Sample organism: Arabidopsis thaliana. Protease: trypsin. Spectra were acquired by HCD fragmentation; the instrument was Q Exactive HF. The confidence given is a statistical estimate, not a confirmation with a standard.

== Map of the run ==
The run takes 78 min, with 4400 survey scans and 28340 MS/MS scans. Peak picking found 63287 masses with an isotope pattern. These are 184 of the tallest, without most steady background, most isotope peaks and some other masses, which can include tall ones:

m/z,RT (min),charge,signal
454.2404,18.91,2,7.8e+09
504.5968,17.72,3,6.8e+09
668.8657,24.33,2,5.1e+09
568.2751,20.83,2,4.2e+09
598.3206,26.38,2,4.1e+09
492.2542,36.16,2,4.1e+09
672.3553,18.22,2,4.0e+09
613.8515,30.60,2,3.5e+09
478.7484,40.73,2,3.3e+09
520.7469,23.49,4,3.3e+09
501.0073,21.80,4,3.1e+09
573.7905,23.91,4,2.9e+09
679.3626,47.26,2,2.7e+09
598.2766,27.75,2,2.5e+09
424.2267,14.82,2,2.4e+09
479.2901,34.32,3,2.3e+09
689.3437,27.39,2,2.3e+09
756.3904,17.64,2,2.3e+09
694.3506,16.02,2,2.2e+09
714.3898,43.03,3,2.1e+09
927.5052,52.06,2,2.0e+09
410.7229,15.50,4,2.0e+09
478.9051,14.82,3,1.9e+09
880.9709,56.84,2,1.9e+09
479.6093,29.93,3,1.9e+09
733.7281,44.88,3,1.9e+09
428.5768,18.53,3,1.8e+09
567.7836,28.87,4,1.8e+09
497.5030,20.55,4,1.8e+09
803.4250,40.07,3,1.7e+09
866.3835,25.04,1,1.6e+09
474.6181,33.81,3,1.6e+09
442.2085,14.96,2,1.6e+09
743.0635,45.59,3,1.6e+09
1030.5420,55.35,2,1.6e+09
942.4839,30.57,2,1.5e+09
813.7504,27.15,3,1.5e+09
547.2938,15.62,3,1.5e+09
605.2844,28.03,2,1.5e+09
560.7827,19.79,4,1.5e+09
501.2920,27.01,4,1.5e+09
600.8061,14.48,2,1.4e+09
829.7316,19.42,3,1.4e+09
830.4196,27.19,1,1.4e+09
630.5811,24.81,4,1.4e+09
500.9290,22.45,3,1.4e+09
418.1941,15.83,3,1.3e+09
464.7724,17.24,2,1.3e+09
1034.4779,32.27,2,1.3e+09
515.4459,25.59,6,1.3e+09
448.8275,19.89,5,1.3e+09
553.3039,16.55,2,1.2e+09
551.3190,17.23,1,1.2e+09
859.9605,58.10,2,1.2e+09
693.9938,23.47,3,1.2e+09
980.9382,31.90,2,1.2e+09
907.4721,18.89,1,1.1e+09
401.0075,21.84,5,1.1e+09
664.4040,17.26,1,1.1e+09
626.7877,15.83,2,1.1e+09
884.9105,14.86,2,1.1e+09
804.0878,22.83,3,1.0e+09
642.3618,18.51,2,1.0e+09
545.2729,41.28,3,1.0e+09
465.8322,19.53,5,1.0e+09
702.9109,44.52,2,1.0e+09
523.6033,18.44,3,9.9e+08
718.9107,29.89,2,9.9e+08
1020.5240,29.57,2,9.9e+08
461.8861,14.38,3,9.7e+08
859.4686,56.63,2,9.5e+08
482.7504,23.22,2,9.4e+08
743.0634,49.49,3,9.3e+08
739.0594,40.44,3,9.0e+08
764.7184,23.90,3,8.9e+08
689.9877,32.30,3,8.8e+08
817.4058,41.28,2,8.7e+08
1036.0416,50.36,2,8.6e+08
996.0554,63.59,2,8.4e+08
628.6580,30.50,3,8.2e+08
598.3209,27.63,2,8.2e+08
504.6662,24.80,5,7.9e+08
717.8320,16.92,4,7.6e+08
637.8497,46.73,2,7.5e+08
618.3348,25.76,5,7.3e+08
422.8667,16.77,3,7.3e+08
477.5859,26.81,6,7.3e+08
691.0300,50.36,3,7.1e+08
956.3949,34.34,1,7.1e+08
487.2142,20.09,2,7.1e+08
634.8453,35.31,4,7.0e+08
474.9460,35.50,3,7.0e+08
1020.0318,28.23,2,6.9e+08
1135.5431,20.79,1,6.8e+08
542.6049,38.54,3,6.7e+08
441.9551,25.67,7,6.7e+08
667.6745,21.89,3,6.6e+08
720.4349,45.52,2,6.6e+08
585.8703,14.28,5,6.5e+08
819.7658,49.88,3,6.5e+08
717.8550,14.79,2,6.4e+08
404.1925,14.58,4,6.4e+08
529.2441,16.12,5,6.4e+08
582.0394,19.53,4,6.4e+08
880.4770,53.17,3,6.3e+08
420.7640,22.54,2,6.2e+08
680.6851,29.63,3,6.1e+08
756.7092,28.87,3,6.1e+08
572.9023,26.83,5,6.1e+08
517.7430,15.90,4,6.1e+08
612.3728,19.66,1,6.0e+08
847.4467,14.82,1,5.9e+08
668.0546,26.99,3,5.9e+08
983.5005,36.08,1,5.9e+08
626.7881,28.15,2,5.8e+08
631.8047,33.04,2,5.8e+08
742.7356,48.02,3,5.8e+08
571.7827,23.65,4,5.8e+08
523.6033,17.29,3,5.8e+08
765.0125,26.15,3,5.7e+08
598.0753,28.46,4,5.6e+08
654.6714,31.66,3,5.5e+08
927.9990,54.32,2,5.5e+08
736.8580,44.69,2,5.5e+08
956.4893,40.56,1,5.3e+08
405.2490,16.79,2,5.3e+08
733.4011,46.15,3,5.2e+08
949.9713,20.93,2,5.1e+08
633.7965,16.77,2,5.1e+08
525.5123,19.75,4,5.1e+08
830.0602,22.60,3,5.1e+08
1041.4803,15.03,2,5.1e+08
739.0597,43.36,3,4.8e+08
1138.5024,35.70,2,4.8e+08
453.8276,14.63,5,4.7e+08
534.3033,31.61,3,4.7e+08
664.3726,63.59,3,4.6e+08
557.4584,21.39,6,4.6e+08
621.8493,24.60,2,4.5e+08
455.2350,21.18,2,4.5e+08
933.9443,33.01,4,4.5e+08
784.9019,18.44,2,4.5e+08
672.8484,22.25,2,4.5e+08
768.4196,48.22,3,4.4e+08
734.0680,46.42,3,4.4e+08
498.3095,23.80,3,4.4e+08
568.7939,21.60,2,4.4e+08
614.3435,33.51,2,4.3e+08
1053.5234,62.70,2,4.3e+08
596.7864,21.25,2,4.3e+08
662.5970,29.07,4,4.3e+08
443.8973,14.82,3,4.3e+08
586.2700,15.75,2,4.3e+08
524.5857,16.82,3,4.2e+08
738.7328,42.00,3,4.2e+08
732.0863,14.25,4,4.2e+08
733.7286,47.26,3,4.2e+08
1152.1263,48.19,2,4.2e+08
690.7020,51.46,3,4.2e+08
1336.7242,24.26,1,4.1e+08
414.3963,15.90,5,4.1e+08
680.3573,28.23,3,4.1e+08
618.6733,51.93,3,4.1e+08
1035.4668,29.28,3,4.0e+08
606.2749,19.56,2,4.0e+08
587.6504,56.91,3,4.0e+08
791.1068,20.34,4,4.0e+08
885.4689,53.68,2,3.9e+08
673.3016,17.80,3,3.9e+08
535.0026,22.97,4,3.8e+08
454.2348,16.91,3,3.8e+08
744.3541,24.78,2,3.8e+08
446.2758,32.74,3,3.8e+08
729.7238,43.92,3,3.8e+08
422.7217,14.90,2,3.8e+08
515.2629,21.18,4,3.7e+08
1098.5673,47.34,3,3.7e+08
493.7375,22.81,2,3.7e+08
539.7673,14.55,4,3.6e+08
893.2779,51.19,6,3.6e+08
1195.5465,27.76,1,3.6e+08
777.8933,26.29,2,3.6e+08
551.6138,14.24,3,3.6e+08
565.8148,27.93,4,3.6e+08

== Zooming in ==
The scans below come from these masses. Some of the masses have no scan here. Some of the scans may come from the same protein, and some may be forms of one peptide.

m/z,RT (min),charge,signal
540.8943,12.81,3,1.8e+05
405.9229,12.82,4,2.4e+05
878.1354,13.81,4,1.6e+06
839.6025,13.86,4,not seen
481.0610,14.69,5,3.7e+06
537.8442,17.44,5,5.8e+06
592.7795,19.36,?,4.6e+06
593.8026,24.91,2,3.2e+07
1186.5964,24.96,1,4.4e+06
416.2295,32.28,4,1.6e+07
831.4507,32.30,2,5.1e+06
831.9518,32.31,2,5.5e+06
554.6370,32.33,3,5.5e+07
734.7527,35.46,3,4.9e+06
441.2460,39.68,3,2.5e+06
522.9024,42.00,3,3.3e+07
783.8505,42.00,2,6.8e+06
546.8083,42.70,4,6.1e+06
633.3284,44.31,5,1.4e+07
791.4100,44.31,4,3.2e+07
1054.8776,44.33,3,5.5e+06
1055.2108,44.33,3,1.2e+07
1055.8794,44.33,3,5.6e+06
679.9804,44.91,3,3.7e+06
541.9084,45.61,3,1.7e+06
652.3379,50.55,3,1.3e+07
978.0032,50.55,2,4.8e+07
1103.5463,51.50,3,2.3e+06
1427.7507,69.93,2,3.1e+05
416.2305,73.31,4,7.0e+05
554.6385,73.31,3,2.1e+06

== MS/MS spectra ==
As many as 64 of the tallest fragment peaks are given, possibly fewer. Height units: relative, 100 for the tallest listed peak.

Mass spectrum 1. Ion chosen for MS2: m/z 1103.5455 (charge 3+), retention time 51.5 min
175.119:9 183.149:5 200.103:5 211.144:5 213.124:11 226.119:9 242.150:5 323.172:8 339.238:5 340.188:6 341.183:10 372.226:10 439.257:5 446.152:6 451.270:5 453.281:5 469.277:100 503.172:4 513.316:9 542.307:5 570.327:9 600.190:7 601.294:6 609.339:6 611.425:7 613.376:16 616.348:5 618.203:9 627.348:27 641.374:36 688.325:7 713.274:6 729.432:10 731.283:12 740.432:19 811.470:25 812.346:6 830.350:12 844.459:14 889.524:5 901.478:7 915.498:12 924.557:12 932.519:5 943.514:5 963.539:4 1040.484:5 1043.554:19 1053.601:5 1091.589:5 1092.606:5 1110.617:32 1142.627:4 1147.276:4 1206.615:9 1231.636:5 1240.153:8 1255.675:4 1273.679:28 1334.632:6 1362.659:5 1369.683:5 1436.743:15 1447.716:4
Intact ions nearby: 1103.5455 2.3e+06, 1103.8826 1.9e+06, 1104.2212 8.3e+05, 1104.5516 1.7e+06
Proposed sequence: GDSGDADIVPLKNYLDAQYYGEIAIGTPPQK
Confidence in the match: confident
Protein: Aspartic proteinase A2 (APA2, Q8VYL3)
Assigned peaks: 469.277 [y4]; 1110.617 [y11]; 1273.679 [y12]; 627.348 [y6]; 811.470 [y8]; 740.432 [y7]; 1436.743 [y13]; 924.557 [y9]; 731.283 [b8]; 830.350 [b9]; 372.226 [y3]; 729.432 [int PLKNYL]; 226.119 [int PQ]; 618.203 [b7]; 570.327 [y5]; 323.172 [int PPQ]; 1240.153 [y22(2+)]; 600.190 [b7-H2O]; 609.339 [y6-H2O]; 812.346 [b9-H2O]; 713.274 [b8-H2O]; 451.270 [y4-H2O]; 211.144 [int PL]; 1092.606 [y11-H2O]; 339.238 [int PLK]; 616.348 [int PLKNY]; 1053.601 [y10]; 453.281 [int PLKN]; 183.149 [int PL-CO]; 200.103 [int AQ]; 1231.636 [y22-NH3(2+)]; 1040.484 [b11]; 242.150 [int AIG]; 1255.675 [y12-H2O]; 503.172 [b6]

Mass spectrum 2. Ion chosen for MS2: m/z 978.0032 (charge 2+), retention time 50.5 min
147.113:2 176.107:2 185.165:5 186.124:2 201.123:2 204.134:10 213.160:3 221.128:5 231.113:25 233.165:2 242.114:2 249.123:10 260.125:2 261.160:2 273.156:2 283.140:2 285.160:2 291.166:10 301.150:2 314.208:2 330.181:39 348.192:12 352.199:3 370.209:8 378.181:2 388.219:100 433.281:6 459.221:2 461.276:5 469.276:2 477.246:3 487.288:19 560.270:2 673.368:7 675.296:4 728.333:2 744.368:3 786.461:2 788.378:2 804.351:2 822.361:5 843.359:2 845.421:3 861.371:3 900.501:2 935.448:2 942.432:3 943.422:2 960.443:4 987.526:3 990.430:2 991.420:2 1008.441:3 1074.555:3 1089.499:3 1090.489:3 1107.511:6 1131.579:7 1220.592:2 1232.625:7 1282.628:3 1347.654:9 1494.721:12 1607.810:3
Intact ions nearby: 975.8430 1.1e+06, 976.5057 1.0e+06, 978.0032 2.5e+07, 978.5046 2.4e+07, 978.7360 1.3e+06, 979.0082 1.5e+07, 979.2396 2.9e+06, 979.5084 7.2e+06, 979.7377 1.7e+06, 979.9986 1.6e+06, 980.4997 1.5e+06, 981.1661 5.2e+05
Proposed sequence: FTVIFDTGSSNLWVPSGK
Confidence in the match: confident
Protein: Aspartic proteinase A2 (APA2, Q8VYL3)
Assigned peaks: 388.219 [y4]; 330.181 [b3-H2O]; 231.113 [b2-H2O]; 487.288 [y5]; 348.192 [b3]; 1494.721 [y14]; 291.166 [y3]; 249.123 [b2]; 204.134 [y2]; 1347.654 [y13]; 370.209 [y4-H2O]; 673.368 [y6]; 1131.579 [y11]; 1232.625 [y12]; 433.281 [a4]; 185.165 [int VI-CO]; 461.276 [b4]; 221.128 [a2]; 1074.555 [y10]; 845.421 [y16-NH3(2+)]; 213.160 [int VI]; 1607.810 [y15]; 987.526 [y9]; 1282.628 [b12]; 469.276 [y5-H2O]; 201.123 [int TV]; 261.160 [int IF]; 314.208 [int TVI]; 233.165 [int IF-CO]; 186.124 [y2-H2O]; 273.156 [y3-H2O]; 242.114 [int PSG]; 147.113 [y1]; 900.501 [y8]

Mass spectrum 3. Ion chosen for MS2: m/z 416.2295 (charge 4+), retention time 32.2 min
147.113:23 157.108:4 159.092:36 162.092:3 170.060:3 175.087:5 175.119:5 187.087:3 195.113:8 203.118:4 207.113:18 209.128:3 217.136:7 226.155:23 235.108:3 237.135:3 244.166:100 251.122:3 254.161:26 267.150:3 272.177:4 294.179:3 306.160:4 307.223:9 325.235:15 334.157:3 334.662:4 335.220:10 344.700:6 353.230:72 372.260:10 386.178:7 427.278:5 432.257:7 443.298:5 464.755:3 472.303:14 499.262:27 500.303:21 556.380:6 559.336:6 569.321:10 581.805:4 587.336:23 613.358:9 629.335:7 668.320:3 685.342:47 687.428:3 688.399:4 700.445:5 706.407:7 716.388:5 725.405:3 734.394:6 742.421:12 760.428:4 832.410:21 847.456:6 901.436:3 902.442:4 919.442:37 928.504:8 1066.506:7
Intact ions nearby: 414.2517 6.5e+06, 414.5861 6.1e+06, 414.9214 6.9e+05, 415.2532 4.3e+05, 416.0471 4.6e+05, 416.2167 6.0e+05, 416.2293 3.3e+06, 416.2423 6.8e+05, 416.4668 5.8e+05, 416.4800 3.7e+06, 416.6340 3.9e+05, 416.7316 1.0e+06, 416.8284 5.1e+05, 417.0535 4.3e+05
Proposed sequence: RPVFSFWLNRDPK
Confidence in the match: confident
Protein: Aspartic proteinase A2 (APA2, Q8VYL3)
Assigned peaks: 244.166 [y2]; 353.230 [b3]; 159.092 [imm. W]; 499.262 [int LNRD]; 254.161 [b2]; 587.336 [b5]; 147.113 [y1]; 226.155 [y2-H2O]; 500.303 [b4]; 207.113 [int FS-CO]; 325.235 [a3]; 472.303 [a4]; 742.421 [y6]; 569.321 [b5-H2O]; 335.220 [b3-H2O]; 928.504 [y7]; 629.335 [y5]; 706.407 [a6]; 386.178 [int NRD]; 559.336 [a5]; 734.394 [b6]; 716.388 [b6-H2O]; 581.805 [y9(2+)]; 306.160 [int FW-CO]; 237.135 [b2-NH3]; 464.755 [y7(2+)]; 235.108 [int FS]; 334.157 [int FW]

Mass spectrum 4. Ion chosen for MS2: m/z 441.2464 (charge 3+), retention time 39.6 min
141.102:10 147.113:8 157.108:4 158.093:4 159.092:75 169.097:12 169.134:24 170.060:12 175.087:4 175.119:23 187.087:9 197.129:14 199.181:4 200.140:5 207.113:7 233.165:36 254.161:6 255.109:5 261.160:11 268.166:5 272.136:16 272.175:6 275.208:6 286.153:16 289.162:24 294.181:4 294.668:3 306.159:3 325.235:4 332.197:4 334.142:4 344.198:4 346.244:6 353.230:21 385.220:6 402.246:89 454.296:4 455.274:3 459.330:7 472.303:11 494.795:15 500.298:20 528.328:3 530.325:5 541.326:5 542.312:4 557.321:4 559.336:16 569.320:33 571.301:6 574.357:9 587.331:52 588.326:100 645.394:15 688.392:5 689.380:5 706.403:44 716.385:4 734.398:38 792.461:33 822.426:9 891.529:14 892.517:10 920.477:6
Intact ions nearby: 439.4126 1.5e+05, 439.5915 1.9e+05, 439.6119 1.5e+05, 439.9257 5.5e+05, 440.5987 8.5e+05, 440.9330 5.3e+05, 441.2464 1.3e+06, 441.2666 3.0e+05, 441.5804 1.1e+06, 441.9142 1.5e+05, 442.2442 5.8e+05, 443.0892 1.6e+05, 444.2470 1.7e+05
Relative to scan 3, the neutral mass is about 340.17 Da lighter. The peaks in common include scan 3's b2, b3, b4, b5 and b6. Shifted by that mass, divided by the ion's charge: that scan's y5 to 289.162 (y2 here), y6 to 402.246 (y3 here), y7 to 588.326 (y4 here), y7(2+) to 294.668 (y4(2+) here).
Proposed sequence: RPVFSFWLNR
Confidence in the match: confident
Protein: Aspartic proteinase A2 (APA2, Q8VYL3)
Assigned peaks: 588.326 [y4]; 402.246 [y3]; 159.092 [imm. W]; 587.331 [b5]; 706.403 [a6]; 734.398 [b6]; 569.320 [b5-H2O]; 169.134 [int PV-CO]; 289.162 [y2]; 175.119 [y1]; 353.230 [b3]; 500.298 [b4]; 286.153 [y4-NH3(2+)]; 559.336 [a5]; 272.136 [y2-NH3]; 197.129 [int PV]; 472.303 [a4]; 822.426 [y6]; 385.220 [y3-NH3]; 571.301 [y4-NH3]; 254.161 [b2]; 920.477 [b7]; 344.198 [int PVF]; 157.108 [y1-H2O]; 716.385 [b6-H2O]; 325.235 [a3]; 158.093 [y1-NH3]; 294.668 [y4(2+)]
Further peaks fit a co-eluting peptide: FIAPVFADLAKK (3+), giving 147.113 [y1]; 261.160 [b2]; 275.208 [y2]; 332.197 [b3]; 346.244 [y3]; 459.330 [y4]; 574.357 [y5]; 645.394 [y6]; 792.461 [y7]; 891.529 [y8]

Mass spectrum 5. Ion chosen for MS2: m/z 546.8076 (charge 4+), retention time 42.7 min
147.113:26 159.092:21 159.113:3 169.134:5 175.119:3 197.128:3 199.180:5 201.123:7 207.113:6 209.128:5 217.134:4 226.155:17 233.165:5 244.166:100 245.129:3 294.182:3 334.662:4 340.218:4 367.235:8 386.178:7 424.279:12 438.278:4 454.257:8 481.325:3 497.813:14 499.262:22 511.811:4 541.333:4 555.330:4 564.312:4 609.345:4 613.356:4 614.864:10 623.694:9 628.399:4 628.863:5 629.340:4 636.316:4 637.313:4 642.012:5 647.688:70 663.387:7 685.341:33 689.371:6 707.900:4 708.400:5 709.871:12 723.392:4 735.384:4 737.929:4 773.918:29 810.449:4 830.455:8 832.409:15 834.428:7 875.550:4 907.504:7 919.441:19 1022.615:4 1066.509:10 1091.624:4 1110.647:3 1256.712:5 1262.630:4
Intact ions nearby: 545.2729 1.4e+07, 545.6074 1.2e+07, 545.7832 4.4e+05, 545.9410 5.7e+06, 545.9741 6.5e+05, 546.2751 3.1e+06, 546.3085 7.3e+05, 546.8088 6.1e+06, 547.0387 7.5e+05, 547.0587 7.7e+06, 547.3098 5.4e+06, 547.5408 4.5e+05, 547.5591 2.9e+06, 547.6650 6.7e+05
Relative to scan 3, this peptide measures about 522.31 Da heavier. Recurring here: that scan's y1, y2 and y5. Shifted by that mass: that scan's b3 to 875.550 (b8 here), b4 to 1022.615 (b9 here), b6 to 1256.712 (b11 here).
Proposed sequence: [Gln->pyro-Glu]-QGLIKRPVFSFWLNRDPK
Confidence in the match: confident
Protein: Aspartic proteinase A2 (APA2, Q8VYL3)
Assigned peaks: 244.166 [y2]; 647.688 [b16(3+)]; 147.113 [y1]; 499.262 [int LNRD]; 159.092 [imm. W]; 226.155 [y2-H2O]; 386.178 [int NRD]; 1256.712 [b11]; 628.863 [b11(2+)]; 169.134 [int PV-CO]; 1091.624 [b10-H2O]; 511.811 [b9(2+)]; 340.218 [b6(2+)]; 438.278 [b8(2+)]; 629.340 [y5]; 875.550 [b8]; 1022.615 [b9]; 555.330 [b10(2+)]; 609.345 [b15(3+)]; 481.325 [int KRPV]; 197.128 [int PV]

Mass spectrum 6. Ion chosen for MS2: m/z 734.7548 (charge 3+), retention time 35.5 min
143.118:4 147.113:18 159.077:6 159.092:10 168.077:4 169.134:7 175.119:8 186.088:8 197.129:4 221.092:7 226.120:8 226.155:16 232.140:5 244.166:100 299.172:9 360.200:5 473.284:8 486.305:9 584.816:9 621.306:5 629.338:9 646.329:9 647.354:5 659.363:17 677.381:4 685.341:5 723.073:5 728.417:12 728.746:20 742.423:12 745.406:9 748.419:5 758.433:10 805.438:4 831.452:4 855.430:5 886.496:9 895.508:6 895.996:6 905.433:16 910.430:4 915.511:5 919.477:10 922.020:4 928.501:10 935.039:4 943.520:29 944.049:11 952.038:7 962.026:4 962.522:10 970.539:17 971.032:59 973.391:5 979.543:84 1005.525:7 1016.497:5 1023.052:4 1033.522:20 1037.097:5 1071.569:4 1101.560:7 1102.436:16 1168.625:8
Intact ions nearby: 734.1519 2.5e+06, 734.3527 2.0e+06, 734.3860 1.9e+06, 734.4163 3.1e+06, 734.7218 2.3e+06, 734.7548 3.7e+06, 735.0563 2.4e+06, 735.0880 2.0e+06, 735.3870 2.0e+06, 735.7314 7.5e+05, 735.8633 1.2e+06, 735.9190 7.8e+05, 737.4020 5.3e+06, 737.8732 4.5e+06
Proposed sequence: QGLIKRPVFSFWLNRDPK via the M+1 peak
Confidence in the match: confident
Protein: Aspartic proteinase A2 (APA2, Q8VYL3)
Assigned peaks: 244.166 [y2]; 979.543 [b16(2+)]; 971.032 [b16-NH3(2+)]; 943.520 [y15-NH3(2+)]; 728.746 [parent-NH3(3+)]; 147.113 [y1]; 970.539 [b16-H2O(2+)]; 226.155 [y2-H2O]; 742.423 [y6]; 728.417 [parent-H2O(3+)]; 159.092 [imm. W]; 928.501 [y7]; 886.496 [y14-H2O(2+)]; 646.329 [y10-H2O(2+)]; 299.172 [b3]; 629.338 [y5]; 186.088 [b2]; 952.038 [y15(2+)]; 169.134 [int PV-CO]; 1037.097 [y17(2+)]; 197.129 [int PV]; 831.452 [y13(2+)]; 168.077 [b2-H2O]

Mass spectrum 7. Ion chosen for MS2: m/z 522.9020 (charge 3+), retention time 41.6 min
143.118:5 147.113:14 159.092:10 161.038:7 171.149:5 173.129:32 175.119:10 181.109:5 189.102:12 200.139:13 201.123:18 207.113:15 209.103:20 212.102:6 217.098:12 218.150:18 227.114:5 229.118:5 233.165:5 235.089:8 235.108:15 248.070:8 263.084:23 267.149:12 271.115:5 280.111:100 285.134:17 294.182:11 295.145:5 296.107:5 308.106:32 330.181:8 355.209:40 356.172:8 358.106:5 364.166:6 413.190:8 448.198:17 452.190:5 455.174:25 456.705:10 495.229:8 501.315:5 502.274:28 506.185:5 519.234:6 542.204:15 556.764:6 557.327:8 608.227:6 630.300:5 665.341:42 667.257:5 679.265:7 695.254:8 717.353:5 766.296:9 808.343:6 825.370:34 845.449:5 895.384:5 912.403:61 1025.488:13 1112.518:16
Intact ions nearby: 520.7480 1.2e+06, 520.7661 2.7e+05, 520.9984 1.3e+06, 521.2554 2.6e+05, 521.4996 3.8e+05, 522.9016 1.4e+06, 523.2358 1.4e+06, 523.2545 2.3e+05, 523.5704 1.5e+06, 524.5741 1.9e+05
Proposed sequence: C[Carbamidomethyl]FFSLSC[Carbamidomethyl]YFHAK
Confidence in the match: confident
Protein: Aspartic proteinase A2 (APA2, Q8VYL3)
Assigned peaks: 280.111 [a2]; 912.403 [y7]; 665.341 [y5]; 355.209 [y3]; 825.370 [y6]; 308.106 [b2]; 502.274 [y4]; 455.174 [b3]; 209.103 [int HA]; 201.123 [y2-NH3]; 218.150 [y2]; 285.134 [int FH]; 448.198 [int YFH]; 1112.518 [y9]; 207.113 [int FS-CO]; 542.204 [b4]; 235.108 [int FS]; 147.113 [y1]; 1025.488 [y8]; 200.139 [y2-H2O]; 267.149 [int FF-CO]; 217.098 [int FS-H2O]; 456.705 [y7(2+)]; 356.172 [int FHA]; 248.070 [int SC[Carbamidomethyl]]; 413.190 [y6(2+)]; 519.234 [int YFHA]; 556.764 [y9(2+)]; 808.343 [y6-NH3]; 608.227 [int C[Carbamidomethyl]YFH]; 630.300 [y10(2+)]; 295.145 [int FF]; 895.384 [y7-NH3]; 181.109 [int HA-CO]

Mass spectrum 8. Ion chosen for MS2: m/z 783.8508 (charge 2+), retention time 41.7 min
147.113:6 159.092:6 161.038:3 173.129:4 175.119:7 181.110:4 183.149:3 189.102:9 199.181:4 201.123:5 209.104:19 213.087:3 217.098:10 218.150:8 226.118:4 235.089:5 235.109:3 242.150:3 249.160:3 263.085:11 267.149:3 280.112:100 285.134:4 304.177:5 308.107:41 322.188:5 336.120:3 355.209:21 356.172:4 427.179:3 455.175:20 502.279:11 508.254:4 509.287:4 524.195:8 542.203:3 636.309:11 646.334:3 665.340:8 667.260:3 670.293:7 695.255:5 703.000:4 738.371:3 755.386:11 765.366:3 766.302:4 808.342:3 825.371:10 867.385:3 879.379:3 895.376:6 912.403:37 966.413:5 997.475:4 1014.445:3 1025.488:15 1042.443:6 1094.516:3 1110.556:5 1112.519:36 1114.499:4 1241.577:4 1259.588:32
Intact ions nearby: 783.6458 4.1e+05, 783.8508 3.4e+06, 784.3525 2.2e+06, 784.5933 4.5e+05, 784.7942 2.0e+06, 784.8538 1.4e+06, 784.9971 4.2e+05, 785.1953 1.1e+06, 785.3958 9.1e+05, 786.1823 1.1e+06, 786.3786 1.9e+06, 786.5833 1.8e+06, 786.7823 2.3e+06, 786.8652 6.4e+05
The same neutral mass as scan 7, at another charge and at about the same time. The peaks in common include scan 7's y2, y3, y4, y5, y6, y7, y8 and y9.
Proposed sequence: C[Carbamidomethyl]FFSLSC[Carbamidomethyl]YFHAK
Confidence in the match: confident
Protein: Aspartic proteinase A2 (APA2, Q8VYL3)
Assigned peaks: 280.112 [a2]; 308.107 [b2]; 912.403 [y7]; 1112.519 [y9]; 1259.588 [y10]; 355.209 [y3]; 455.175 [b3]; 209.104 [int HA]; 1025.488 [y8]; 502.279 [y4]; 825.371 [y6]; 217.098 [int FS-H2O]; 665.340 [y5]; 524.195 [b4-H2O]; 218.150 [y2]; 147.113 [y1]; 895.376 [y7-NH3]; 201.123 [y2-NH3]; 181.110 [int HA-CO]; 285.134 [int FH]; 1241.577 [y10-H2O]; 356.172 [int FHA]; 808.342 [y6-NH3]; 235.109 [int FS]; 1094.516 [y9-H2O]; 542.203 [b4]; 427.179 [a3]

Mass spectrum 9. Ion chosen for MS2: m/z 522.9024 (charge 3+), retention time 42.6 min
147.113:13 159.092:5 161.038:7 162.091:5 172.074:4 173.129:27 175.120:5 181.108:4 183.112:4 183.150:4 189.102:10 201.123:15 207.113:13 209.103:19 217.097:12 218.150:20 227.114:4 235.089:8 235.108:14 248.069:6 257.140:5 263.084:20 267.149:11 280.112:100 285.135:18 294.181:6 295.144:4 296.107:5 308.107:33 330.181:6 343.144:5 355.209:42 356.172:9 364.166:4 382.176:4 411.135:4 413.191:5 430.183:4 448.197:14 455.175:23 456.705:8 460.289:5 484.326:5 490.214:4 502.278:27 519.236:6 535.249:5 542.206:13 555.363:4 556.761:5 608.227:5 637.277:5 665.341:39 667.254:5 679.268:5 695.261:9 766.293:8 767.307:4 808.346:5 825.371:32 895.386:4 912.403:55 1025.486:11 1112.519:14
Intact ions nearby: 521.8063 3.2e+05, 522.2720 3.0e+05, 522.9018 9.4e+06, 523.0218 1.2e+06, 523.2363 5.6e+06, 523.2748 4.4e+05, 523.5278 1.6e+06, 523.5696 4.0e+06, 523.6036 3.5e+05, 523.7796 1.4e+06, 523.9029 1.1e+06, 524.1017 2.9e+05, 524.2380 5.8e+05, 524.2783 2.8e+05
The same precursor as scan 7. Shared peaks include scan 7's y5, y6, y6(2+), y7, y7(2+), y8, y9 and y9(2+).
Proposed sequence: C[Carbamidomethyl]FFSLSC[Carbamidomethyl]YFHAK
Confidence in the match: confident
Protein: Aspartic proteinase A2 (APA2, Q8VYL3)
Assigned peaks: 280.112 [a2]; 912.403 [y7]; 355.209 [y3]; 665.341 [y5]; 308.107 [b2]; 825.371 [y6]; 502.278 [y4]; 455.175 [b3]; 218.150 [y2]; 209.103 [int HA]; 285.135 [int FH]; 201.123 [y2-NH3]; 1112.519 [y9]; 448.197 [int YFH]; 235.108 [int FS]; 207.113 [int FS-CO]; 147.113 [y1]; 542.206 [b4]; 217.097 [int FS-H2O]; 1025.486 [y8]; 267.149 [int FF-CO]; 356.172 [int FHA]; 456.705 [y7(2+)]; 248.069 [int SC[Carbamidomethyl]]; 519.236 [int YFHA]; 413.191 [y6(2+)]; 608.227 [int C[Carbamidomethyl]YFH]; 637.277 [b5-H2O]; 808.346 [y6-NH3]; 257.140 [int FH-CO]; 556.761 [y9(2+)]; 382.176 [int FFS]; 411.135 [int SC[Carbamidomethyl]Y]; 181.108 [int HA-CO]; 364.166 [int FFS-H2O]; 295.144 [int FF]

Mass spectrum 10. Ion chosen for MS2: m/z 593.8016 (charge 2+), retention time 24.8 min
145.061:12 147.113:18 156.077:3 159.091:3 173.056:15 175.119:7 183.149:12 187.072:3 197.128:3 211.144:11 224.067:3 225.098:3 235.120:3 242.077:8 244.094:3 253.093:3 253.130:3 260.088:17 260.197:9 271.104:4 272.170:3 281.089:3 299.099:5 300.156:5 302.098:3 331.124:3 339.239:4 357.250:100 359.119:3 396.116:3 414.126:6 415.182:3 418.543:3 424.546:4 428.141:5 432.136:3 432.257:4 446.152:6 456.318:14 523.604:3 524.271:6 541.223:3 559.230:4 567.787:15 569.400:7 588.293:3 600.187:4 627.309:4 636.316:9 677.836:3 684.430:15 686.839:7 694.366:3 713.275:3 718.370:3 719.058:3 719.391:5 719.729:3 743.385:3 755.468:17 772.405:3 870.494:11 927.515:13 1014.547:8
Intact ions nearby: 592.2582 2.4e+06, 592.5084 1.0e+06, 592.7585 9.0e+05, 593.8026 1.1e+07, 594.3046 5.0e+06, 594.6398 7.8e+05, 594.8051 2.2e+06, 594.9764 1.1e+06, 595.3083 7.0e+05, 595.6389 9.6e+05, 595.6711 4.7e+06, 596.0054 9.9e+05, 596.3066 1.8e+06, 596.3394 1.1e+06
Proposed sequence: GDSGDADIVPLK
Confidence in the match: confident
Protein: Aspartic proteinase A2 (APA2, Q8VYL3)
Assigned peaks: 357.250 [y3]; 147.113 [y1]; 755.468 [y7]; 260.088 [b3]; 684.430 [y6]; 173.056 [b2]; 456.318 [y4]; 927.515 [y9]; 145.061 [a2]; 183.149 [int PL-CO]; 870.494 [y8]; 211.144 [int PL]; 260.197 [y2]; 1014.547 [y10]; 242.077 [b3-H2O]; 569.400 [y5]; 414.126 [b5-H2O]; 300.156 [int ADI]; 299.099 [b4-H2O]; 600.187 [b7-H2O]; 339.239 [y3-H2O]; 302.098 [int DAD]; 187.072 [int DA]; 415.182 [int DADI]; 359.119 [int GDAD]; 713.275 [b8-H2O]; 331.124 [int SGDA]; 432.136 [b5]; 197.128 [int VP]; 244.094 [int GDA]

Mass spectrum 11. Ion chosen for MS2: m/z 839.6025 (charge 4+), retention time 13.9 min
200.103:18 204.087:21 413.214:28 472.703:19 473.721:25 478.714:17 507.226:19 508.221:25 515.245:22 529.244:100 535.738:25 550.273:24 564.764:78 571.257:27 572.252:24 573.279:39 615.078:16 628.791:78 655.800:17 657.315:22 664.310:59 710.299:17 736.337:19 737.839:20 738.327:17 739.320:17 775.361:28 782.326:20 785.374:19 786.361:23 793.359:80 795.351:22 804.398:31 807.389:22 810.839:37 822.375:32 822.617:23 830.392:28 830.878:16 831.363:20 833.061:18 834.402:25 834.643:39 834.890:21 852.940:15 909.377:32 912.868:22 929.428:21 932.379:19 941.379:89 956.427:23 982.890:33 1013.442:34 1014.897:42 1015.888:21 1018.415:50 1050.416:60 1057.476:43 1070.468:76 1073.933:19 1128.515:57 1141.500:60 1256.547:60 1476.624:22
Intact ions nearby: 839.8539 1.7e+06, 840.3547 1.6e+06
Proposed sequence: LPGHHDQSGQAQAM[Oxidation]GGM[Oxidation]GSGYDAGGYGGEHHEK
Confidence in the match: confident
Protein: Dehydrin Rab18 (RAB18, P30185)
Assigned peaks: 529.244 [b10(2+)]; 941.379 [y19(2+)]; 793.359 [y7]; 628.791 [b12(2+)]; 564.764 [b11(2+)]; 1070.468 [y10]; 1141.500 [y11]; 1256.547 [y12]; 664.310 [b13(2+)]; 1128.515 [b11]; 1057.476 [b10]; 1014.897 [y20(2+)]; 810.839 [y16(2+)]; 1013.442 [y9]; 982.890 [y20-CH4SO(2+)]; 909.377 [y19-CH4SO(2+)]; 775.361 [y7-H2O]; 413.214 [y3]; 571.257 [y11(2+)]; 535.738 [y10(2+)]; 550.273 [y4]; 956.427 [y8]; 657.315 [b6]; 912.868 [y18(2+)]; 1476.624 [y14]; 929.428 [b9]; 782.326 [y15(2+)]; 737.839 [b14(2+)]; 507.226 [y9(2+)]; 785.374 [b7]; 932.379 [y19-H2O(2+)]; 736.337 [y6]; 200.103 [int QA]; 655.800 [b13-NH3(2+)]; 710.299 [y13(2+)]; 478.714 [y8(2+)]

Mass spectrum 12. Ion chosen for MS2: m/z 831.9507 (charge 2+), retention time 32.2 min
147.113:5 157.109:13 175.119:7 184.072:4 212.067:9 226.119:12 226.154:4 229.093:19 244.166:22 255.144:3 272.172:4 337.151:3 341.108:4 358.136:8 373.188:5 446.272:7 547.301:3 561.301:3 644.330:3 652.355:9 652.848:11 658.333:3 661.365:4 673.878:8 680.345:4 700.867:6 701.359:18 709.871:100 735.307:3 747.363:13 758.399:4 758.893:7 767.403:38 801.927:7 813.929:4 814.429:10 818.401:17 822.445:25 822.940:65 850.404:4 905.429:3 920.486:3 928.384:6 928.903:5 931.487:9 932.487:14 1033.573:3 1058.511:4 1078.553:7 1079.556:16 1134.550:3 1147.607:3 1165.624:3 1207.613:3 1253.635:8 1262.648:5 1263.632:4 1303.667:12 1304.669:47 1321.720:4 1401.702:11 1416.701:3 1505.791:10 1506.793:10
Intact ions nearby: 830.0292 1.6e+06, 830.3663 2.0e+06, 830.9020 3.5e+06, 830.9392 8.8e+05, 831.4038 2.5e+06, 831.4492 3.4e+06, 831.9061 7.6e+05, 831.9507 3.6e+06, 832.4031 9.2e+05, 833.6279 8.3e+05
Proposed sequence: RPVFSFWLNRDPK via the M+1 peak
Confidence in the match: confident
Protein: Aspartic proteinase A2 (APA2, Q8VYL3)
Assigned peaks: 709.871 [b11(2+)]; 822.940 [parent-NH3(2+)]; 822.445 [parent-H2O(2+)]; 244.166 [y2]; 701.359 [b11-NH3(2+)]; 1401.702 [b11-NH3]; 1506.793 [y12 M+1]; 1505.791 [y12]; 652.355 [b10(2+)]; 700.867 [b11-H2O(2+)]; 147.113 [y1]; 226.154 [y2-H2O]; 758.399 [b12(2+)]; 1147.607 [b9]; 920.486 [b7]; 1033.573 [b8]

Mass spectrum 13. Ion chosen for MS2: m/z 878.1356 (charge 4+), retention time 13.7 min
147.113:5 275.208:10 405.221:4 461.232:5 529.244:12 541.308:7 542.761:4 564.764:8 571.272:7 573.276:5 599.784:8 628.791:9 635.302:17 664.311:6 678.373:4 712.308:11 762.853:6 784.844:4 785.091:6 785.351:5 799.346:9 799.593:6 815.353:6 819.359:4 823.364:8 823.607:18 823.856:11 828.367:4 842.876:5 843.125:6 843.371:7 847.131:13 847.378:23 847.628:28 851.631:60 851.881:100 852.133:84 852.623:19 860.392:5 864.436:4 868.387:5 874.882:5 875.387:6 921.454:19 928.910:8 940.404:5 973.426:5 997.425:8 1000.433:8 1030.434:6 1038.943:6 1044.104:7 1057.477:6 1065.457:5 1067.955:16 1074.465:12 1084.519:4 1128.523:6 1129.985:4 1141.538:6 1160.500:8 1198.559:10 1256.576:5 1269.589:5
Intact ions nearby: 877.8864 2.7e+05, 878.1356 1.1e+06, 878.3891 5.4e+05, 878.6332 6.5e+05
Proposed sequence: no reliable match

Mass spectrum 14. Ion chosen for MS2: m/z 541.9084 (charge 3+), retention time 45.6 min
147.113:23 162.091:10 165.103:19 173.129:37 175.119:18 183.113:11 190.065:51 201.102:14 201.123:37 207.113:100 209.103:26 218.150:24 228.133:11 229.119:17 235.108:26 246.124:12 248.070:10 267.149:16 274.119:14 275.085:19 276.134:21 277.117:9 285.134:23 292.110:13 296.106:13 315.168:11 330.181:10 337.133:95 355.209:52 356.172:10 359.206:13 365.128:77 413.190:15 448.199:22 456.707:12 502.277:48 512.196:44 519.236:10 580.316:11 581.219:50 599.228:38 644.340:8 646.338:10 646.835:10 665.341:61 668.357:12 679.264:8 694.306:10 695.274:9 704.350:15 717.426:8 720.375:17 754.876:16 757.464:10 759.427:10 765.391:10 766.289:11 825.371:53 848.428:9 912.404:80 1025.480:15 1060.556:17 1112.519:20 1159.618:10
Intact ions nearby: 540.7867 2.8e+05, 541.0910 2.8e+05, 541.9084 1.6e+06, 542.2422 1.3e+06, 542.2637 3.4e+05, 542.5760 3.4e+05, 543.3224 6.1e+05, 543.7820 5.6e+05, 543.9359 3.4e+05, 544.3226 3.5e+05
Compared with scan 8, the neutral mass is about 57.02 Da heavier. Shared peaks include that scan's y2, y3, y4, y5, y6, y7, y8 and y9. Moved by the same mass: scan 8's b2 to 365.128, b3 to 512.196, b4 to 599.228.
Proposed sequence: [Carbamidomethyl]-C[Carbamidomethyl]FFSLSC[Carbamidomethyl]YFHAK
Confidence in the match: leaning
Protein: Aspartic proteinase A2 (APA2, Q8VYL3), if the peptide is right
Assigned peaks: 207.113 [int FS-CO]; 337.133 [a2]; 912.404 [y7]; 365.128 [b2]; 665.341 [y5]; 825.371 [y6]; 355.209 [y3]; 190.065 [a1]; 581.219 [b4-H2O]; 502.277 [y4]; 512.196 [b3]; 599.228 [b4]; 201.123 [y2-NH3]; 235.108 [int FS]; 209.103 [int HA]; 218.150 [y2]; 147.113 [y1]; 285.134 [int FH]; 448.199 [int YFH]; 1112.519 [y9]; 413.190 [y6(2+)]; 1025.480 [y8]; 456.707 [y7(2+)]; 519.236 [int YFHA]; 694.306 [b5-H2O]; 356.172 [int FHA]; 248.070 [int SC[Carbamidomethyl]]

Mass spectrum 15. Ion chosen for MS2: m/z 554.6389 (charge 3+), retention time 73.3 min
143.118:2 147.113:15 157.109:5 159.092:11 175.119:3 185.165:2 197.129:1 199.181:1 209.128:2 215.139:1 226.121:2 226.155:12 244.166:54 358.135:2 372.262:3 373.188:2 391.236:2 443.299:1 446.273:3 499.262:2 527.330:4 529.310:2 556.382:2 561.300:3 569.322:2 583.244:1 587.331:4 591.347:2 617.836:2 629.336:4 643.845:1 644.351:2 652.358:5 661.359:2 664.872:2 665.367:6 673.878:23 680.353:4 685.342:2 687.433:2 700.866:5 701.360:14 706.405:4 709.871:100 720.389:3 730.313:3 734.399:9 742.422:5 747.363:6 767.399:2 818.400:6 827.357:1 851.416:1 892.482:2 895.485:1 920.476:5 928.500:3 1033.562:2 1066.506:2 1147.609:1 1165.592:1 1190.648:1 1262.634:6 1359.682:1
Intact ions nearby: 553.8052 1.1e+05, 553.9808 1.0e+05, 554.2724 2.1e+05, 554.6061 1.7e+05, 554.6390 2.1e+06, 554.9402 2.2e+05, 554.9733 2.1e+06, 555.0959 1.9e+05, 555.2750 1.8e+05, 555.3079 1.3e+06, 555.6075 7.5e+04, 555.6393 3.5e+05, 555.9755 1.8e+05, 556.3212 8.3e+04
Same neutral mass as scan 3, in a different charge state, but 41 min later. Shared peaks include scan 3's b5, b6, y1, y2, y5, y6 and y7.
Proposed sequence: RPVFSFWLNRDPK
Confidence in the match: confident
Protein: Aspartic proteinase A2 (APA2, Q8VYL3)
Assigned peaks: 709.871 [b11(2+)]; 244.166 [y2]; 147.113 [y1]; 701.360 [b11-NH3(2+)]; 226.155 [y2-H2O]; 159.092 [imm. W]; 734.399 [b6]; 920.476 [b7]; 742.422 [y6]; 700.866 [b11-H2O(2+)]; 652.358 [b10(2+)]; 706.405 [a6]; 629.336 [y5]; 587.331 [b5]; 928.500 [y7]; 644.351 [b10-NH3(2+) M+1]; 892.482 [a7]; 499.262 [int LNRD]; 1033.562 [b8]; 569.322 [b5-H2O]; 643.845 [b10-NH3(2+)]; 197.129 [int PV]; 1147.609 [b9]

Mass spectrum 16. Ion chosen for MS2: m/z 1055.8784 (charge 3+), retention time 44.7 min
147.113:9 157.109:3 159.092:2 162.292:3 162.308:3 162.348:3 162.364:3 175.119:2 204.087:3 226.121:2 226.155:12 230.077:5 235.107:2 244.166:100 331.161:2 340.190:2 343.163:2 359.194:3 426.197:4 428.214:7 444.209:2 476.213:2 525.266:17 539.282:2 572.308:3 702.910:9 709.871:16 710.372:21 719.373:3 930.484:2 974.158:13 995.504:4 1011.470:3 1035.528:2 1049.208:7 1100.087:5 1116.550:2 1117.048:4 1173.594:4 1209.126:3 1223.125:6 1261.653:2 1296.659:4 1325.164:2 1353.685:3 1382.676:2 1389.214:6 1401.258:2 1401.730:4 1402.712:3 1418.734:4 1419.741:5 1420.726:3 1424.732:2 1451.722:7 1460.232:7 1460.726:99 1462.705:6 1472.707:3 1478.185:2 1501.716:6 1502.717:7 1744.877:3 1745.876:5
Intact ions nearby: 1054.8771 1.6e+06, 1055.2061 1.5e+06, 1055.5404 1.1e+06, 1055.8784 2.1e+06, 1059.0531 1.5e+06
Proposed sequence: RPVFSFWLNRDPKSEEGGEIVFGGVDPK via the M+3 peak
Confidence in the match: leaning
Also possible: RPVFSFWLN[Deamidated]RDPKSEEGGEIVFGGVDPK via the M+2 peak (doubtful)
Either deamidation, or the instrument picked a heavier isotope.
Protein: Aspartic proteinase A2 (APA2, Q8VYL3)
Assigned peaks under the best match: 244.166 [y2]; 1460.726 [b26(2+) M+1]; 710.372 [b11(2+) M+1]; 709.871 [b11(2+)]; 226.155 [y2-H2O]; 147.113 [y1]; 1451.722 [b26-NH3(2+)]; 1502.717 [y15-H2O M+1]; 1049.208 [parent-NH3(3+)]; 1460.232 [b26(2+)]; 428.214 [int DPKS]; 1501.716 [y15-H2O]; 1419.741 [b11 M+1]; 1745.876 [y17 M+1]; 1418.734 [b11]; 1117.048 [b19(2+) M+1]; 719.373 [y7]; 359.194 [y3]; 1402.712 [b25(2+)]; 572.308 [y6]; 1744.877 [y17]; 159.092 [imm. W]; 930.484 [b15(2+)]; 1116.550 [b19(2+)]

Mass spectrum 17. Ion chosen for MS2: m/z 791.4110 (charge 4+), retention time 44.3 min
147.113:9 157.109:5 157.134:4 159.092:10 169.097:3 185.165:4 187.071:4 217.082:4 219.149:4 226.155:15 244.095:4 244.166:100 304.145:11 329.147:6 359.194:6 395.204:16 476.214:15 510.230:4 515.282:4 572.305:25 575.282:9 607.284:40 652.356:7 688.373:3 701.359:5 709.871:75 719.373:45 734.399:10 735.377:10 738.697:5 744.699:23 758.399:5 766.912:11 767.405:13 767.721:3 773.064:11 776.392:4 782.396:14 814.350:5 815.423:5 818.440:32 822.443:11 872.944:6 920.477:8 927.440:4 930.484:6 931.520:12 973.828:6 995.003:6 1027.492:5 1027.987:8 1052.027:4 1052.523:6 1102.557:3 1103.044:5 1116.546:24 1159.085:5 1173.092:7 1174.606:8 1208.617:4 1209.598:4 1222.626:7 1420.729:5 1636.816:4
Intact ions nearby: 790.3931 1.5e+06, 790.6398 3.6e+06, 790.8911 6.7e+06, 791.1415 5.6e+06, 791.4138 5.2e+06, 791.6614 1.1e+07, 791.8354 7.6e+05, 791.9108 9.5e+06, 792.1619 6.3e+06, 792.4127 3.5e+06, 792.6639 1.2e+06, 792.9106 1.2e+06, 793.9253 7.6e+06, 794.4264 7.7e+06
Relative to scan 15, the neutral mass is about 1500.72 Da heavier. Shared peaks include that scan's b6, b7, b10(2+), b11(2+), y1 and y2.
Proposed sequence: RPVFSFWLNRDPKSEEGGEIVFGGVDPK
Confidence in the match: confident
Protein: Aspartic proteinase A2 (APA2, Q8VYL3)
Assigned peaks: 244.166 [y2]; 709.871 [b11(2+)]; 719.373 [y7]; 818.440 [y8]; 572.305 [y6]; 1116.546 [b19(2+)]; 744.699 [b19(3+)]; 226.155 [y2-H2O]; 782.396 [b20(3+)]; 931.520 [y9]; 822.443 [b13(2+)]; 159.092 [imm. W]; 734.399 [b6]; 147.113 [y1]; 1174.606 [y12]; 920.477 [b7]; 1222.626 [b21(2+)]; 652.356 [b10(2+)]; 1173.092 [b20(2+)]; 995.003 [b16(2+)]; 329.147 [int GGVD]; 930.484 [b15(2+)]; 872.944 [y17(2+)]; 973.828 [b26(3+)]; 1052.523 [b18(2+) M+1]; 359.194 [y3]; 701.359 [y7-H2O]; 815.423 [b21(3+)]; 758.399 [b12(2+)]; 217.082 [int SE]; 515.282 [y5]; 1052.027 [b18(2+)]; 244.095 [int EGG]; 187.071 [int EG]

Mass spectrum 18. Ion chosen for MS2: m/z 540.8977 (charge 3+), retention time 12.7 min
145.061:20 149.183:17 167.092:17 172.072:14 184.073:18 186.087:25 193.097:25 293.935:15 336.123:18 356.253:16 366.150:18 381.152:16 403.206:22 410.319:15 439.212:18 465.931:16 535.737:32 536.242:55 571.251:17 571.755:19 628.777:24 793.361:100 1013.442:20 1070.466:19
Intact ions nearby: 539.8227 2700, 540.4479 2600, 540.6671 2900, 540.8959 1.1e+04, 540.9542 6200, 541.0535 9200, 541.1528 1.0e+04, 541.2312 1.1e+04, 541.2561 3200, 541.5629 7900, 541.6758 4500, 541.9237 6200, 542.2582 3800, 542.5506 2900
Compared with scan 11, this peptide measures about 1734.71 Da lighter. Recurring here: scan 11's y7, y9, y10, y10(2+) and y11(2+).
Proposed sequence: GSGYDAGGYGGEHHEK
Confidence in the match: fairly confident
Protein: Dehydrin Rab18 (RAB18, P30185)
Assigned peaks: 793.361 [y7]; 535.737 [y10(2+)]; 186.087 [int AGG]; 628.777 [y12(2+)]; 1013.442 [y9]; 145.061 [b2]; 571.755 [y11(2+) M+1]; 1070.466 [y10]; 184.073 [b3-H2O]; 571.251 [y11(2+)]; 381.152 [int GGEH]

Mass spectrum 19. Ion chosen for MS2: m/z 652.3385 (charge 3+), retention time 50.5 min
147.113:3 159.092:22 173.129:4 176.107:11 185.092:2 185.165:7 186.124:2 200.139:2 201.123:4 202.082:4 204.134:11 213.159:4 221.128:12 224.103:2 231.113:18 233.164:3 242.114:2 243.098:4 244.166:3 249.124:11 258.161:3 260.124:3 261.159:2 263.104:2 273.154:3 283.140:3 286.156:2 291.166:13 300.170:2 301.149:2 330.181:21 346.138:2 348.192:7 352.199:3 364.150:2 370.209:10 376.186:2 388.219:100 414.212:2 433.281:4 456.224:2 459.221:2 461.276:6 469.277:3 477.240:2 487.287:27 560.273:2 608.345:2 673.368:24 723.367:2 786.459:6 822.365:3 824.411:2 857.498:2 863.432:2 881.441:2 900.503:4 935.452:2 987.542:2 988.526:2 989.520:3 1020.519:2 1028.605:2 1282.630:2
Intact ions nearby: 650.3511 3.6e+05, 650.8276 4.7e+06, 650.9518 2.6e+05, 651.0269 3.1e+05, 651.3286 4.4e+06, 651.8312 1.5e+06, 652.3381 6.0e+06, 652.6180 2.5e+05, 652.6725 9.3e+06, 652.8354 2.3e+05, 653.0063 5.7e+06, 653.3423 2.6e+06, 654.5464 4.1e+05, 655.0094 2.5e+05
Same neutral mass as scan 2, in a different charge state and at about the same time. Recurring here: scan 2's b4, b12, y1, y2, y3, y4, y5 and y6.
Proposed sequence: FTVIFDTGSSNLWVPSGK
Confidence in the match: confident
Protein: Aspartic proteinase A2 (APA2, Q8VYL3)
Assigned peaks: 388.219 [y4]; 487.287 [y5]; 673.368 [y6]; 159.092 [imm. W]; 330.181 [b3-H2O]; 231.113 [b2-H2O]; 291.166 [y3]; 221.128 [a2]; 204.134 [y2]; 249.124 [b2]; 370.209 [y4-H2O]; 348.192 [b3]; 185.165 [int VI-CO]; 461.276 [b4]; 433.281 [a4]; 213.159 [int VI]; 201.123 [int TV]; 202.082 [int SN]; 173.129 [int TV-CO]; 258.161 [int WV-CO]; 147.113 [y1]; 469.277 [y5-H2O]; 273.154 [y3-H2O]; 233.164 [int IF-CO]; 185.092 [int PS]; 723.367 [b6]; 263.104 [int FD]; 376.186 [int IFD]; 1282.630 [b12]; 186.124 [y2-H2O]; 286.156 [int WV]; 300.170 [int LW]; 242.114 [int PSG]; 346.138 [int GSSN]; 863.432 [b8-H2O]; 608.345 [b5]; 824.411 [b7]; 414.212 [int NLW]; 261.159 [int IF]; 881.441 [b8]; 224.103 [int PSG-H2O]; 364.150 [int FDT]

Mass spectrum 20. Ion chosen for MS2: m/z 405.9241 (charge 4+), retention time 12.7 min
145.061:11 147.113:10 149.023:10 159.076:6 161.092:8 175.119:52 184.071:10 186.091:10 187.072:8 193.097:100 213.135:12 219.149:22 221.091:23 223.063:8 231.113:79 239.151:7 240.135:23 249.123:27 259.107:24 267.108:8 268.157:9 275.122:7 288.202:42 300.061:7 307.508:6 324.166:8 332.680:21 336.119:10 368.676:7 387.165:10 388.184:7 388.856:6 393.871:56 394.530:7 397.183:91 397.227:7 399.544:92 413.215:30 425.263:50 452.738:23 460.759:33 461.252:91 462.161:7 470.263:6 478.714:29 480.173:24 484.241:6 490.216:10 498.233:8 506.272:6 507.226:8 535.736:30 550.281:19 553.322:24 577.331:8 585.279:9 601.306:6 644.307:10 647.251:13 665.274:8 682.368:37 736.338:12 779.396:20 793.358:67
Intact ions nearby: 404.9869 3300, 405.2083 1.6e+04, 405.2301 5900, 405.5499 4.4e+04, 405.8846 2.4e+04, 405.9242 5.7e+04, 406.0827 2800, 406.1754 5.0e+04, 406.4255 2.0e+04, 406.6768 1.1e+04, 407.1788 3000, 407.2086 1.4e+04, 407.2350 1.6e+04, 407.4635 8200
The same neutral mass as scan 18, at another charge and at about the same time. Shared peaks include scan 18's b2, y7 and y10(2+).
Proposed sequence: GSGYDAGGYGGEHHEK
Confidence in the match: confident
Protein: Dehydrin Rab18 (RAB18, P30185)
Assigned peaks: 397.183 [y7(2+)]; 793.358 [y7]; 535.736 [y10(2+)]; 413.215 [y3]; 478.714 [y8(2+)]; 480.173 [b5]; 736.338 [y6]; 145.061 [b2]; 336.119 [int GYD]; 184.071 [b3-H2O]; 147.113 [y1]; 507.226 [y9(2+)]; 368.676 [y6(2+)]; 462.161 [b5-H2O]

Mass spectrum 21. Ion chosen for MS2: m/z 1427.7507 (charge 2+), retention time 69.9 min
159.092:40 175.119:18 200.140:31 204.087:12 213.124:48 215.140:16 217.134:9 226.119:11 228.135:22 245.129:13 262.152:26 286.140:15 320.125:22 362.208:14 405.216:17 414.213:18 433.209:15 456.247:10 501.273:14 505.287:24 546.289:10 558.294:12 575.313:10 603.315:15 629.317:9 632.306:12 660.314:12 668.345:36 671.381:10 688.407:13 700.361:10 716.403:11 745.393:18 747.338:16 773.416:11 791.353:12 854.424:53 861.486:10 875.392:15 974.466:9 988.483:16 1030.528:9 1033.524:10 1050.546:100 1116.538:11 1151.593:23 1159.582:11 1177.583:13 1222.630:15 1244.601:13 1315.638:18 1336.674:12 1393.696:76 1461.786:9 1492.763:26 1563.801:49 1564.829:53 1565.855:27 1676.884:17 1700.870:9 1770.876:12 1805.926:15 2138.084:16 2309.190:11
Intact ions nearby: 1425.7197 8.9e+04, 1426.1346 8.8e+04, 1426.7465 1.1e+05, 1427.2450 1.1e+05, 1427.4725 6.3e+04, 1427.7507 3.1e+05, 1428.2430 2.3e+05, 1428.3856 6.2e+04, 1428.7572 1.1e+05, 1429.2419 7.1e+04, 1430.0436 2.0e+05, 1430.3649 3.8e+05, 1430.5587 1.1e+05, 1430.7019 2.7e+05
Proposed sequence: FDGLLGLGFQEIAVGNATPVWYNMLK via the M+1 peak
Confidence in the match: confident
Protein: Aspartic proteinase A2 (APA2, Q8VYL3)
Assigned peaks: 1050.546 [y8]; 1393.696 [y12]; 854.424 [y6]; 1563.801 [y14]; 159.092 [imm. W]; 668.345 [y5]; 1492.763 [y13]; 1151.593 [y9]; 320.125 [b3]; 228.135 [int GLG]; 405.216 [a4]; 1676.884 [y15]; 2138.084 [y19]; 1222.630 [y10]; 433.209 [b4]; 603.315 [b6]; 286.140 [int DGL]; 1805.926 [y16]; 688.407 [a7]; 1177.583 [b11]; 791.353 [int PVWYNM]; 1336.674 [y11]; 660.314 [int PVWYN]; 773.416 [b8]; 716.403 [b7]; 1159.582 [b11-H2O]; 546.289 [b5]; 1033.524 [y8-NH3]; 1030.528 [b10-H2O]

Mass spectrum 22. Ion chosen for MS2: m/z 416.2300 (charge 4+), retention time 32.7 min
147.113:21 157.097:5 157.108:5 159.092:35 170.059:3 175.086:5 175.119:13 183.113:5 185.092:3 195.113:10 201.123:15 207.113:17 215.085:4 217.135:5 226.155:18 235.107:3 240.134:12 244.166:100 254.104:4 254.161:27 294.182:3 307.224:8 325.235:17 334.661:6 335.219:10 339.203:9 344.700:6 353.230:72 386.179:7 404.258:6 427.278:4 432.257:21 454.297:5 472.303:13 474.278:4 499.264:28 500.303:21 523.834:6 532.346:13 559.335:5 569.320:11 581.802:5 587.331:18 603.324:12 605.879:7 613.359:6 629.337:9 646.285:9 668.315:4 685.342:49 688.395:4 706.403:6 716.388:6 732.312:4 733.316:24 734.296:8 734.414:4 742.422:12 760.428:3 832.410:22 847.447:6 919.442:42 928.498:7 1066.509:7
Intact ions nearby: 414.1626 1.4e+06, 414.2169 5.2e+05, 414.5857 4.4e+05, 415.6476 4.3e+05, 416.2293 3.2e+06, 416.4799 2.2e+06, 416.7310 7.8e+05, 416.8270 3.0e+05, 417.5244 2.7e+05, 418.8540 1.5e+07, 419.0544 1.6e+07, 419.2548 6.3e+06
The same precursor as scan 3. The peaks in common include that scan's b4, b5, y1, y2, y5, y6, y7 and y9(2+).
Proposed sequence: RPVFSFWLNRDPK
Confidence in the match: confident
Protein: Aspartic proteinase A2 (APA2, Q8VYL3)
Assigned peaks: 244.166 [y2]; 353.230 [b3]; 159.092 [imm. W]; 499.264 [int LNRD]; 254.161 [b2]; 147.113 [y1]; 500.303 [b4]; 226.155 [y2-H2O]; 587.331 [b5]; 207.113 [int FS-CO]; 325.235 [a3]; 472.303 [a4]; 742.422 [y6]; 569.320 [b5-H2O]; 335.219 [b3-H2O]; 629.337 [y5]; 386.179 [int NRD]; 928.498 [y7]; 716.388 [b6-H2O]; 559.335 [a5]; 581.802 [y9(2+)]; 235.107 [int FS]

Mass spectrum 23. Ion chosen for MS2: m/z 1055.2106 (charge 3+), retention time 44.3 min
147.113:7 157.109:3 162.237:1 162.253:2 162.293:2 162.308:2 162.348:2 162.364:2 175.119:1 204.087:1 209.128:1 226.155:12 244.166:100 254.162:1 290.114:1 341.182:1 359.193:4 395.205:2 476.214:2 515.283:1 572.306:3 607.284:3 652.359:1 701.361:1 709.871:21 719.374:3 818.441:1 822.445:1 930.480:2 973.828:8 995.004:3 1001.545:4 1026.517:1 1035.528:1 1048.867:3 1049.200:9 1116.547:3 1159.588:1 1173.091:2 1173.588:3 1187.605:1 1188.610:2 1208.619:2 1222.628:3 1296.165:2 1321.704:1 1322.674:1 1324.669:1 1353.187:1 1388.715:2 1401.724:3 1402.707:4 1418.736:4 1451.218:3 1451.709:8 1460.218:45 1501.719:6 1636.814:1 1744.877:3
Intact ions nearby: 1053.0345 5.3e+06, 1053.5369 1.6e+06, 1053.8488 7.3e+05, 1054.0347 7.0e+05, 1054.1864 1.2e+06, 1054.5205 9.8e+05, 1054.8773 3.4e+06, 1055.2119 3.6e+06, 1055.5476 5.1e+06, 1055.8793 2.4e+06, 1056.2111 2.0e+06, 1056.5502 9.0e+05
Proposed sequence: RPVFSFWLNRDPKSEEGGEIVFGGVDPK via the M+1 peak
Confidence in the match: confident
Protein: Aspartic proteinase A2 (APA2, Q8VYL3)
Assigned peaks: 244.166 [y2]; 1460.218 [b26(2+)]; 709.871 [b11(2+)]; 226.155 [y2-H2O]; 1049.200 [parent-NH3(3+)]; 1451.709 [b26-NH3(2+)]; 147.113 [y1]; 1501.719 [y15-H2O]; 1402.707 [b25(2+)]; 1418.736 [b11]; 359.193 [y3]; 1222.628 [b21(2+)]; 572.306 [y6]; 719.374 [y7]; 995.004 [b16(2+)]; 1048.867 [parent-H2O(3+)]; 1173.588 [b20(2+) M+1]; 1116.547 [b19(2+)]; 1744.877 [y17]; 1451.218 [b26-H2O(2+)]; 1296.165 [b22(2+)]; 930.480 [b15(2+)]; 1173.091 [b20(2+)]; 652.359 [b10(2+)]; 818.441 [y8]; 822.445 [b13(2+)]; 701.361 [y7-H2O]; 1353.187 [b24(2+)]; 515.283 [y5]; 254.162 [b2]; 1324.669 [b23(2+)]; 341.182 [y3-H2O]

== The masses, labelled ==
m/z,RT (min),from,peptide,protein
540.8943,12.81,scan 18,GSGYDAGGYGGEHHEK,RAB18
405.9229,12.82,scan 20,GSGYDAGGYGGEHHEK,RAB18
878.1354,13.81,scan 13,not assigned,-
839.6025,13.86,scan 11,LPGHHDQSGQAQAM[Oxidation]GGM[Oxidation]GSGYDAGGYGGEHHEK,RAB18
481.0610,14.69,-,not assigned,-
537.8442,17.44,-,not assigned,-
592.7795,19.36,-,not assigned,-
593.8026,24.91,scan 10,GDSGDADIVPLK,APA2
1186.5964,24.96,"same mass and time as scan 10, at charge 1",GDSGDADIVPLK,APA2
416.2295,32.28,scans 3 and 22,RPVFSFWLNRDPK,APA2
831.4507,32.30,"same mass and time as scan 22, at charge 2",RPVFSFWLNRDPK,APA2
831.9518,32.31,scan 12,RPVFSFWLNRDPK via the M+1 peak,APA2
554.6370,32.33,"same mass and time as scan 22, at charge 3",RPVFSFWLNRDPK,APA2
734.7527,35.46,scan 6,QGLIKRPVFSFWLNRDPK via the M+1 peak,APA2
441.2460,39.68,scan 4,RPVFSFWLNR,APA2
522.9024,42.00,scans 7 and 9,C[Carbamidomethyl]FFSLSC[Carbamidomethyl]YFHAK,APA2
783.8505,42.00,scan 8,C[Carbamidomethyl]FFSLSC[Carbamidomethyl]YFHAK,APA2
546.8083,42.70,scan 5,[Gln->pyro-Glu]-QGLIKRPVFSFWLNRDPK,APA2
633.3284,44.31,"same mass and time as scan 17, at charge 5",RPVFSFWLNRDPKSEEGGEIVFGGVDPK,APA2
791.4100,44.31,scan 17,RPVFSFWLNRDPKSEEGGEIVFGGVDPK,APA2
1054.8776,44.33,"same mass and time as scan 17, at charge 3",RPVFSFWLNRDPKSEEGGEIVFGGVDPK,APA2
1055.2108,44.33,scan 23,RPVFSFWLNRDPKSEEGGEIVFGGVDPK via the M+1 peak,APA2
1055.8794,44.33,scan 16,RPVFSFWLNRDPKSEEGGEIVFGGVDPK via the M+3 peak (uncertain),APA2
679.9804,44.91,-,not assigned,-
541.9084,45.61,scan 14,[Carbamidomethyl]-C[Carbamidomethyl]FFSLSC[Carbamidomethyl]YFHAK (uncertain),"APA2, if the peptide is right"
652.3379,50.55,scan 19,FTVIFDTGSSNLWVPSGK,APA2
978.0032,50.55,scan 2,FTVIFDTGSSNLWVPSGK,APA2
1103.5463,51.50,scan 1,GDSGDADIVPLKNYLDAQYYGEIAIGTPPQK,APA2
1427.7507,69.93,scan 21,FDGLLGLGFQEIAVGNATPVWYNMLK via the M+1 peak,APA2
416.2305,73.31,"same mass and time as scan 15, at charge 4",RPVFSFWLNRDPK,APA2
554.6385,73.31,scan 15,RPVFSFWLNRDPK,APA2

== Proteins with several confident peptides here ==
- Scans 1, 2, 3, 4, 5, 6, 7, 8, 9, 10, 12, 15, 16, 17, 19, 21, 22 and 23: 9 peptides of Aspartic proteinase A2 (APA2, Q8VYL3). These scans cover residues 71-131 and 193-251 of its 513 residues. Scan 14 may belong here too.
- Scans 11, 18 and 20: 2 peptides of Dehydrin Rab18 (RAB18, P30185). These scans cover residues 138-170 of its 186 residues.